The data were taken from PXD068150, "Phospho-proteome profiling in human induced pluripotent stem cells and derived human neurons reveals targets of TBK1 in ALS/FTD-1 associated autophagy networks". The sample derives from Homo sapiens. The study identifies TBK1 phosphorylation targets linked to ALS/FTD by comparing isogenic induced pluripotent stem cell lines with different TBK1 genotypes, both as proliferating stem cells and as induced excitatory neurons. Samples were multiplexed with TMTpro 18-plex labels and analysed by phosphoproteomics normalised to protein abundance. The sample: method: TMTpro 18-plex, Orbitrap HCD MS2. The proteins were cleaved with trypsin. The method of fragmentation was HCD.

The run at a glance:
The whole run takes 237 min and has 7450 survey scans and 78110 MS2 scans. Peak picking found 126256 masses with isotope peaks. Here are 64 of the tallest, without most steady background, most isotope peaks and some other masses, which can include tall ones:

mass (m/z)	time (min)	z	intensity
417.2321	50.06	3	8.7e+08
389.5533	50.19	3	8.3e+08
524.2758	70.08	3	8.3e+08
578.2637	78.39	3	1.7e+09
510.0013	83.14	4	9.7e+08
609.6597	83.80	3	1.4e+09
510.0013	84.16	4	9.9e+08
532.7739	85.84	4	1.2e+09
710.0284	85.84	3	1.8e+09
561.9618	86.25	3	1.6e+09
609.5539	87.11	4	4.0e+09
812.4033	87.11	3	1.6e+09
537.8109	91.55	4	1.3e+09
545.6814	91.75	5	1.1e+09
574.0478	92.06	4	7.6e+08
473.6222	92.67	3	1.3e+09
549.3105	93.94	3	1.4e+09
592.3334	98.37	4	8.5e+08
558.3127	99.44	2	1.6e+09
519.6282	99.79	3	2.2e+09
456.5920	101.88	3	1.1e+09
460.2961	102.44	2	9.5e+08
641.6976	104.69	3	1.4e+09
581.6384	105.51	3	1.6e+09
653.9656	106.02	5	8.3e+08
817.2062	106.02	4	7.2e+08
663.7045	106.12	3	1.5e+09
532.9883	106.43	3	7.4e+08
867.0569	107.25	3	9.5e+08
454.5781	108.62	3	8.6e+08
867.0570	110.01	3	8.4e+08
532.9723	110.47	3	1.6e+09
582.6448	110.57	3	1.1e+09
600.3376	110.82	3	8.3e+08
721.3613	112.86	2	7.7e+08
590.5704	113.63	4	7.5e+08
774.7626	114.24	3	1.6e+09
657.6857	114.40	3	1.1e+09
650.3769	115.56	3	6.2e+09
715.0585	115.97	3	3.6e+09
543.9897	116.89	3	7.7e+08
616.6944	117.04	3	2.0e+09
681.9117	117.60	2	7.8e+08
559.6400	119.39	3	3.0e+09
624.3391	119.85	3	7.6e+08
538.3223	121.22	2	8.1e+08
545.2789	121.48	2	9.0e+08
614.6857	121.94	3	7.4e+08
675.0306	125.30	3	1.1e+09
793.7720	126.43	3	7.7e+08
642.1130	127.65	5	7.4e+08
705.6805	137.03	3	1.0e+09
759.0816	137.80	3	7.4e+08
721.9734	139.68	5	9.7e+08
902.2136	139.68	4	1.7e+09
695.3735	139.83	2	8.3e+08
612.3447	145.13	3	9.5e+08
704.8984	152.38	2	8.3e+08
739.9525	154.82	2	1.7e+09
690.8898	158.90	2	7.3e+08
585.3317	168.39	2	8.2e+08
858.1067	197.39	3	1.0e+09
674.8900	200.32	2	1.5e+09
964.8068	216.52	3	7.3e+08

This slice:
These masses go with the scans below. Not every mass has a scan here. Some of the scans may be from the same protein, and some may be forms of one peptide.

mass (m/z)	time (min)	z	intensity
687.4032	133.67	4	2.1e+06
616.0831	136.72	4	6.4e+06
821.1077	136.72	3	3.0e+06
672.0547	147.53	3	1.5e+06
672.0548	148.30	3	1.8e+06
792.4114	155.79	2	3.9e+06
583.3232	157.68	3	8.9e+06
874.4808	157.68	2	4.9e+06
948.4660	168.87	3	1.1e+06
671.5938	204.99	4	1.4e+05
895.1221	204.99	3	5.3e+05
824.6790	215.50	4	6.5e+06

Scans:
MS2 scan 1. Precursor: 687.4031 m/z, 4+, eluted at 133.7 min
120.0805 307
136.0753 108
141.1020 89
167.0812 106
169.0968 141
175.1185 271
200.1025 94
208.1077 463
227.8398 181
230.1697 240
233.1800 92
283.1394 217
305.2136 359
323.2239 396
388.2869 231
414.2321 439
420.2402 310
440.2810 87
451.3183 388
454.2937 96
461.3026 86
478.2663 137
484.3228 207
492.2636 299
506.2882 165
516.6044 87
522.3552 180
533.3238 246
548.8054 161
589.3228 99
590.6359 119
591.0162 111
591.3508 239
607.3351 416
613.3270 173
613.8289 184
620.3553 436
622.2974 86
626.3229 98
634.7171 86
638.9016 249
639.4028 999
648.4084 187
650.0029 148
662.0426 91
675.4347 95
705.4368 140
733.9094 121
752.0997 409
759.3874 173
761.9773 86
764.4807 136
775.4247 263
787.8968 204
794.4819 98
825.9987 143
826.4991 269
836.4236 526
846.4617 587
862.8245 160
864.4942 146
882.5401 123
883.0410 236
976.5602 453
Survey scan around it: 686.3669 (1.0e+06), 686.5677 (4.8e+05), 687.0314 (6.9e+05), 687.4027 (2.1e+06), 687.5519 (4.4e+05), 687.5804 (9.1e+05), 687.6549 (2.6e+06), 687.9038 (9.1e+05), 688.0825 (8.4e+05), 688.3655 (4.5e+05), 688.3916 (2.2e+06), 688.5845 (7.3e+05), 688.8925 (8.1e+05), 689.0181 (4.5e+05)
Fragment assignments:
- 451.3183: y1 +K[TMTpro]
- 522.3552: y2 +A
- 764.4807: y4 +EL
- 976.5602: y6 +PD
- 825.9987: y9^2 +EIK[TMTpro]
- 882.5401: y10^2 +L
- 506.2882: b2 +[TMTpro]-SN
- 607.3351: b3 +T
- 775.4247: b5 +PA
- 846.4617: b6 +A
- 492.2636: b7^2 +H
- 548.8054: b8^2 +L
- 613.3270: b9^2 +E
- 591.0162: b11^3 +IK[TMTpro]
- 589.3228: b3-18
- 675.4347: internal-EIK[TMTpro]
- 305.2136: whole tag
- 613.8289: b9^2 iso1
- 826.4991: y9^2 iso1
- 883.0410: y10^2 iso1
Rank 1: [TMTpro]-SNTPAAHLEIK[TMTpro]PDELAK[TMTpro]
P(correct): 0.99
Protein: SPATS2-like protein (SPATS2L, Q9NUQ6)

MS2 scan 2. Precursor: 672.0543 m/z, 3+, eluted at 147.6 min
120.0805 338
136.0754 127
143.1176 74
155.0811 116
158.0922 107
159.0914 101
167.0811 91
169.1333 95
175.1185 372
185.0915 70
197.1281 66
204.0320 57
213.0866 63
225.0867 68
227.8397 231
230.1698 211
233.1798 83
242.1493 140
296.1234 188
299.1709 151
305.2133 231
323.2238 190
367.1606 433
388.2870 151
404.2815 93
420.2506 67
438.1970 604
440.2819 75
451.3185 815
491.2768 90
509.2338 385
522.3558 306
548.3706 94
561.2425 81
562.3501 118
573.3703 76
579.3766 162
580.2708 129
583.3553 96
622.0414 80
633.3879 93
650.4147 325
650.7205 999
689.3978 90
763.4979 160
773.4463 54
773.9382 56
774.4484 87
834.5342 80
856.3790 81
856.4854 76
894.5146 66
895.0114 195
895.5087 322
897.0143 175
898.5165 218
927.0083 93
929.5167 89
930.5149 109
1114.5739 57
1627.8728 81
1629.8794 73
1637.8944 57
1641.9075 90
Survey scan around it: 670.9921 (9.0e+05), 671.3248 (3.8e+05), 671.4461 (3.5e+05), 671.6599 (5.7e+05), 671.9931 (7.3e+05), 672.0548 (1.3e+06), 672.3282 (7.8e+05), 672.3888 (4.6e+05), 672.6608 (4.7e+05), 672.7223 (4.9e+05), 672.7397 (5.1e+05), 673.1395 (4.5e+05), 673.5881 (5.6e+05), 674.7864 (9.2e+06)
Fragment assignments:
- 175.1185: y1 +R
- 573.3703: y5
- 404.2815: b1 +[TMTpro]-V
- 583.3553: b5^2
- 158.0922: y1-17
- 856.4854: y8-64
- 1114.5739: y10-64
- 650.7205: prec-64^3
- 305.2133: whole tag
Rank 1: [TMTpro]-VK[TMTpro]EEAM[Oxidation]EILTAR
P(correct): 0.90
Protein: SPATS2-like protein (SPATS2L, Q9NUQ6)

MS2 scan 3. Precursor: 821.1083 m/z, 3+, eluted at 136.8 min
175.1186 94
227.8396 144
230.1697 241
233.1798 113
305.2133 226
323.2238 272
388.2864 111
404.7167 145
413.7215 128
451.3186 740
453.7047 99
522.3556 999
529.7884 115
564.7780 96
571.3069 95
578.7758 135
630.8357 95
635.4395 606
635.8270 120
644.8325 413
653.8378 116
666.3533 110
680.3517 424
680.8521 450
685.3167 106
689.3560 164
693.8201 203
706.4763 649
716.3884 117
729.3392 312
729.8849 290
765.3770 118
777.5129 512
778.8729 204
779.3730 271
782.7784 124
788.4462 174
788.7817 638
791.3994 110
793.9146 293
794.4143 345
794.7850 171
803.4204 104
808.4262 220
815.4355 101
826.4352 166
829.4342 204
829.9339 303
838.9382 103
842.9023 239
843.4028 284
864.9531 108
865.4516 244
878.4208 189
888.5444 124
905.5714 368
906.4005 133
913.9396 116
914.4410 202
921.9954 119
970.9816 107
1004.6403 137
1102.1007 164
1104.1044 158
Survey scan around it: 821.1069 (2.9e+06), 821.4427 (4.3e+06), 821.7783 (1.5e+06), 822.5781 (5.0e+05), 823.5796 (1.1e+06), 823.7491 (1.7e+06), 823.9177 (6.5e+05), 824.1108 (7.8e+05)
Fragment assignments:
- 451.3186: y1 +K[TMTpro]
- 522.3556: y2 +A
- 635.4395: y3 +L
- 706.4763: y4 +A
- 777.5129: y5 +A
- 905.5714: y6 +Q
- 1004.6403: y7 +V
- 906.4005: b4
- 453.7047: b4^2
- 578.7758: b6^2 +IH
- 693.8201: b8^2 +TE
- 729.3392: b9^2 +A
- 778.8729: b10^2 +V
- 842.9023: b11^2 +Q
- 878.4208: b12^2 +A
- 913.9396: b13^2 +A
- 888.5444: y6-17
- 808.4262: b4-98
- 404.7167: b4-98^2
- 529.7884: b6-98^2
- 644.8325: b8-98^2
- 680.3517: b9-98^2
- 729.8849: b10-98^2
- 793.9146: b11-98^2
- 829.4342: b12-98^2
- 864.9531: b13-98^2
- 788.4462: prec-98^3
- 815.4355: prec-17^3
- 305.2133: whole tag
- 680.8521: b9-98^2 iso1
- 779.3730: b10^2 iso1
- 794.4143: b11-98^2 iso1
- 829.9339: b12-98^2 iso1
- 843.4028: b11^2 iso1
- 914.4410: b13^2 iso1
Rank 1: [TMTpro]-YRS[Phospho]DIHTEAVQAALAK[TMTpro]
P(correct): 0.99
Protein: Disco-interacting protein 2 homolog B (DIP2B, Q9P265)

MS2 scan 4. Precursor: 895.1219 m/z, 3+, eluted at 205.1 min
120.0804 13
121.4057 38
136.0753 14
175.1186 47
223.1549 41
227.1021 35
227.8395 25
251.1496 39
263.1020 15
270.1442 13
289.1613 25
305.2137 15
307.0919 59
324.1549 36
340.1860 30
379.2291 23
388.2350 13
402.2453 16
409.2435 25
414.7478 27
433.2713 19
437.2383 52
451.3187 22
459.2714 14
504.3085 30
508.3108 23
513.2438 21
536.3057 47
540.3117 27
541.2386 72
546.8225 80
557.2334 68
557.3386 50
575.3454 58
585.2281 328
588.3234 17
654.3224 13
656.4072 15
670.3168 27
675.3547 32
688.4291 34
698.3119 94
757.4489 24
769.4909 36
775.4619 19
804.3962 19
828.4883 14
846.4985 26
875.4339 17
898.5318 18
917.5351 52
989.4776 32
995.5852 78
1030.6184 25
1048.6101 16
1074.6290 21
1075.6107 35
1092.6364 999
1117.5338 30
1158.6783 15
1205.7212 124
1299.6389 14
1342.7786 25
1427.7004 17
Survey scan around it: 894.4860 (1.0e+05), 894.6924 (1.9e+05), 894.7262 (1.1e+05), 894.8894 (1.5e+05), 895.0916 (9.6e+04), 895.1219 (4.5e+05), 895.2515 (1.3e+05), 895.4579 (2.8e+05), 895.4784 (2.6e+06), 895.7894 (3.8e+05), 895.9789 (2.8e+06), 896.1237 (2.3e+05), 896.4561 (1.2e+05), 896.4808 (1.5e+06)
Fragment assignments:
- 175.1186: y1 +R
- 289.1613: y2 +N
- 402.2453: y3 +I
- 588.3234: y4 +W
- 675.3547: y5 +S
- 804.3962: y6 +E
- 875.4339: y7 +A
- 989.4776: y8 +N
- 1117.5338: y9 +Q
- 433.2713: b1 +[TMTpro]-Q
- 504.3085: b2 +A
- 575.3454: b3 +A
- 688.4291: b4 +L
- 775.4619: b5 +S
- 846.4985: b6 +A
- 917.5351: b7 +A
- 1030.6184: b8 +L
- 1158.6783: b9 +Q
- 1299.6389: y11-98
- 1427.7004: y12-98
- 557.3386: b3-18
- 757.4489: b5-18
- 828.4883: b6-18
- 305.2137: whole tag
Rank 1: [TMTpro]-QAALSAALQQS[Phospho]LQNAESWINR
P(correct): 0.99
Protein: Disco-interacting protein 2 homolog B (DIP2B, Q9P265)

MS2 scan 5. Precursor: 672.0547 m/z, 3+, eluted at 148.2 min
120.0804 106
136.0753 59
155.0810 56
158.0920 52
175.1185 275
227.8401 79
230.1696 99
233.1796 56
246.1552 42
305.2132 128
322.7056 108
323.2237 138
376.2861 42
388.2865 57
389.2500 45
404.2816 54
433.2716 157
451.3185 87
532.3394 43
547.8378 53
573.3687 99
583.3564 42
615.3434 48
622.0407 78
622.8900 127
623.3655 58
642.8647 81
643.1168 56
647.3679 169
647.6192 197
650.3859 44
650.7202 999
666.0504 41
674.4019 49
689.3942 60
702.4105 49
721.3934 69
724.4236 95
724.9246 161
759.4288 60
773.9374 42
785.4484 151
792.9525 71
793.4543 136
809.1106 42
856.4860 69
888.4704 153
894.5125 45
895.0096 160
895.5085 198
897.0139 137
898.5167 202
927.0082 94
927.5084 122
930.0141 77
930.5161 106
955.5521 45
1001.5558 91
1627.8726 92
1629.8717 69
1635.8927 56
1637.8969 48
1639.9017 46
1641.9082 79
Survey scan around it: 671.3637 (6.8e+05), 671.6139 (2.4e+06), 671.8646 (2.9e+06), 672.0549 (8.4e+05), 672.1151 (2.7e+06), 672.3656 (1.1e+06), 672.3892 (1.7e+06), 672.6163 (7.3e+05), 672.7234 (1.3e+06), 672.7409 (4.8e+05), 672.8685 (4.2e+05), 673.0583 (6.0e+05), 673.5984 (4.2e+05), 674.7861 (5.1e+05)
Same precursor as scan 2. Recurring here: that scan's b1, b5^2, y1 and y5.
Fragment assignments:
- 175.1185: y1 +R
- 246.1552: y2 +A
- 573.3687: y5 +ILT
- 702.4105: y6 +E
- 404.2816: b1 +[TMTpro]-V
- 547.8378: b4^2 +K[TMTpro]EE
- 583.3564: b5^2 +A
- 721.3934: b7^2 +M[Oxidation]E
- 158.0920: y1-17
- 785.4484: y7-64
- 856.4860: y8-64
- 376.2861: a1
- 650.7202: prec-64^3
- 666.0504: prec-18^3
- 305.2132: whole tag
Rank 1: [TMTpro]-VK[TMTpro]EEAM[Oxidation]EILTAR
P(correct): 0.90
Protein: SPATS2-like protein (SPATS2L, Q9NUQ6)

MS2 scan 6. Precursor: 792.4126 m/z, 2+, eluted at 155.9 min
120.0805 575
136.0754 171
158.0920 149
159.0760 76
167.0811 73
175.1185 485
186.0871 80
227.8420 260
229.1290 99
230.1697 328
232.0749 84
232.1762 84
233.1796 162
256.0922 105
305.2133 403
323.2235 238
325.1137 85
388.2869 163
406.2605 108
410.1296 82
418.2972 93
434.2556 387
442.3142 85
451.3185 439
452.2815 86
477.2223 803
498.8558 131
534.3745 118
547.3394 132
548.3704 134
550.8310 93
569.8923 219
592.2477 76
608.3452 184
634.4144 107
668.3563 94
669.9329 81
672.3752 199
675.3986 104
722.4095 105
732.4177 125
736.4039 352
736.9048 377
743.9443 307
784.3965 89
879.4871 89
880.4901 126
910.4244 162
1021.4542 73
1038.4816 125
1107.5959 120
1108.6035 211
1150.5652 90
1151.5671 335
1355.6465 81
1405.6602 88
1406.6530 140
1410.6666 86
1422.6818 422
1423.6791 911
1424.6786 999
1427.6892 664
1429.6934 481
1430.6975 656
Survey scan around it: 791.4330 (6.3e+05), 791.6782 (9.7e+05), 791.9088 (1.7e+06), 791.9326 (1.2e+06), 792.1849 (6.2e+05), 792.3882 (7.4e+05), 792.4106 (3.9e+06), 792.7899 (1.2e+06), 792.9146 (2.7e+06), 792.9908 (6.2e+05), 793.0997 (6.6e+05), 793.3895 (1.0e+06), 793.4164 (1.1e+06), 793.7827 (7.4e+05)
Fragment assignments:
- 175.1185: y1 +R
- 477.2223: y4 +C[Carbamidomethyl]AA
- 592.2477: y5 +D
- 1150.5652: y10
- 434.2556: b1 +[TMTpro]-E
- 547.3394: b2 +I
- 675.3986: b3 +Q
- 732.4177: b4 +G
- 879.4871: b5 +F
- 1107.5959: b7 +LD
- 158.0920: y1-17
- 229.1290: y2-17
- 406.2605: a1
- 120.0805: F immonium
- 305.2133: whole tag
Rank 1: [TMTpro]-EIQGFLDC[Carbamidomethyl]AAR
P(correct): 0.99
Protein: Small ribosomal subunit protein mS37 (CHCHD1, Q96BP2)

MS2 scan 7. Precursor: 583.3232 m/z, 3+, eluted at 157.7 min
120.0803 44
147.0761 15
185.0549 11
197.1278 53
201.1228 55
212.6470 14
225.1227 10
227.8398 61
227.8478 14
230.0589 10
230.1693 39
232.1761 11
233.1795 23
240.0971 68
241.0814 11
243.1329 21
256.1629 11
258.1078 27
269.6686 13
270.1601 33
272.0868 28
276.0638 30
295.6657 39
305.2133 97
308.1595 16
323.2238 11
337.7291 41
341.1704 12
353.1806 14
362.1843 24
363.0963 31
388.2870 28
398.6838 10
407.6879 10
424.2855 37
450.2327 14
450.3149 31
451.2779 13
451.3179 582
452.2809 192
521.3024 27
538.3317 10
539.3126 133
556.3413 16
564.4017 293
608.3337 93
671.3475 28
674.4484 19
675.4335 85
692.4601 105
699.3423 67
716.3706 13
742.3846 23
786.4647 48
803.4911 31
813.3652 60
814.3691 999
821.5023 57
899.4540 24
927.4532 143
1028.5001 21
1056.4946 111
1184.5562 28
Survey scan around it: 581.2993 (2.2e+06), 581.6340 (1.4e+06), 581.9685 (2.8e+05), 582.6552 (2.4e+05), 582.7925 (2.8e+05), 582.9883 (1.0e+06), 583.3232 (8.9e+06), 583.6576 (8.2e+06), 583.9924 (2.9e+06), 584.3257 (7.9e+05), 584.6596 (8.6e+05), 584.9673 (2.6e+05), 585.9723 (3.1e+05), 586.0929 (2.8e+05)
Fragment assignments:
- 451.3179: y1 +K[TMTpro]
- 564.4017: y2 +L
- 692.4601: y3 +Q
- 821.5023: y4 +E
- 452.2809: b1 +[TMTpro]-F
- 539.3126: b2 +S
- 699.3423: b3 +C[Carbamidomethyl]
- 814.3691: b4 +D
- 927.4532: b5 +I
- 1056.4946: b6 +E
- 1184.5562: b7 +Q
- 674.4484: y3-18
- 675.4335: y3-17
- 803.4911: y4-18
- 521.3024: b2-18
- 424.2855: a1
- 671.3475: a3
- 899.4540: a5
- 1028.5001: a6
- 225.1227: internal-IE-18
- 240.0971: internal-EQ-18
- 243.1329: internal-IE
- 258.1078: internal-EQ
- 276.0638: internal-C[Carbamidomethyl]D
- 363.0963: internal-SC[Carbamidomethyl]D
- 120.0803: F immonium
- 305.2133: whole tag
Rank 1: [TMTpro]-FSC[Carbamidomethyl]DIEQLK[TMTpro]
P(correct): 0.99
Protein: SPATS2-like protein (SPATS2L, Q9NUQ6)

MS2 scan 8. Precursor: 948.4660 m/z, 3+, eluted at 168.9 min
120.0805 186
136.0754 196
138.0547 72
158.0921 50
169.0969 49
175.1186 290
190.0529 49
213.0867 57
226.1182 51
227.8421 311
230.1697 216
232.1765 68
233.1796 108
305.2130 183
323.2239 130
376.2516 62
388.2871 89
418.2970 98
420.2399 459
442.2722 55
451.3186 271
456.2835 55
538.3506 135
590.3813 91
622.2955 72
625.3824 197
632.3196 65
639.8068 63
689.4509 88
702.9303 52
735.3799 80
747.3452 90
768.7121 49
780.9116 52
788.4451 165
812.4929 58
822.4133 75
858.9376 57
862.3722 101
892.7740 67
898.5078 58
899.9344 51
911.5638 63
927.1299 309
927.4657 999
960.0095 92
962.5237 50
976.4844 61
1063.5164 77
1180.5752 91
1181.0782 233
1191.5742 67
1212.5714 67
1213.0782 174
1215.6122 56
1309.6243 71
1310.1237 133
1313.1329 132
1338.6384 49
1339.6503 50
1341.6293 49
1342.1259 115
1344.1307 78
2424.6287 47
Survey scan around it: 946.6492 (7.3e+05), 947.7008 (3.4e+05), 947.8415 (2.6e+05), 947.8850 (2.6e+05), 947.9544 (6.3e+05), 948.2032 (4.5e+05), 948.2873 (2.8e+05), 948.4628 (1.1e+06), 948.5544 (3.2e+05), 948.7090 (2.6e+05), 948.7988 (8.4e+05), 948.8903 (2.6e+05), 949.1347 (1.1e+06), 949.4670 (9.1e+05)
Fragment assignments:
- 175.1186: y1 +R
- 622.2955: y5
- 735.3799: y6 +I
- 822.4133: y7 +S
- 1212.5714: y18^2
- 420.2399: b1 +[TMTpro]-D
- 632.3196: b3 +PD
- 747.3452: b4 +D
- 862.3722: b5 +D
- 858.9376: b9^2
- 158.0921: y1-17
- 976.4844: y9-64
- 1063.5164: y10-64
- 1191.5742: y11-64
- 1338.6384: y12-64
- 1180.5752: y18-64^2
- 927.1299: prec-64^3
- 120.0805: F immonium
- 305.2130: whole tag
- 927.4657: prec-64^3 iso1
- 1181.0782: y18-64^2 iso1
- 1213.0782: y18^2 iso1
- 1339.6503: y12-64 iso1
Rank 1: [TMTpro]-DPDDDK[TMTpro]FFQSAM[Oxidation]SIC[Carbamidomethyl]SSLR
P(correct): 0.99
Protein: Small ribosomal subunit protein mS39 (PTCD3, Q96EY7)

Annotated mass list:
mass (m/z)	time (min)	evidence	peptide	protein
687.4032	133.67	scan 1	[TMTpro]-SNTPAAHLEIK[TMTpro]PDELAK[TMTpro]	SPATS2L
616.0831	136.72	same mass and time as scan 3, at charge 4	[TMTpro]-YRS[Phospho]DIHTEAVQAALAK[TMTpro]	DIP2B
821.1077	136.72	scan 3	[TMTpro]-YRS[Phospho]DIHTEAVQAALAK[TMTpro]	DIP2B
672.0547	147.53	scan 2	[TMTpro]-VK[TMTpro]EEAM[Oxidation]EILTAR	SPATS2L
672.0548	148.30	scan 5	[TMTpro]-VK[TMTpro]EEAM[Oxidation]EILTAR	SPATS2L
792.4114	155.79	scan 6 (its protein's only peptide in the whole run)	[TMTpro]-EIQGFLDC[Carbamidomethyl]AAR	CHCHD1 (rests on one peptide)
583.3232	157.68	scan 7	[TMTpro]-FSC[Carbamidomethyl]DIEQLK[TMTpro]	SPATS2L
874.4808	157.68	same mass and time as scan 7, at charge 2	[TMTpro]-FSC[Carbamidomethyl]DIEQLK[TMTpro]	SPATS2L
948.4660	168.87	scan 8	[TMTpro]-DPDDDK[TMTpro]FFQSAM[Oxidation]SIC[Carbamidomethyl]SSLR	PTCD3
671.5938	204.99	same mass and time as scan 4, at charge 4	[TMTpro]-QAALSAALQQS[Phospho]LQNAESWINR	DIP2B
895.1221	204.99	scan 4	[TMTpro]-QAALSAALQQS[Phospho]LQNAESWINR	DIP2B
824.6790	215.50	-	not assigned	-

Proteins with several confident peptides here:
- Scans 1, 2, 5 and 7: 3 peptides of SPATS2-like protein (SPATS2L, Q9NUQ6). These scans cover residues 199-215, 278-289 and 337-345 of its 558 residues.
- Scans 3 and 4: 2 peptides of Disco-interacting protein 2 homolog B (DIP2B, Q9P265). These scans cover residues 98-113 and 157-177 of its 1576 residues.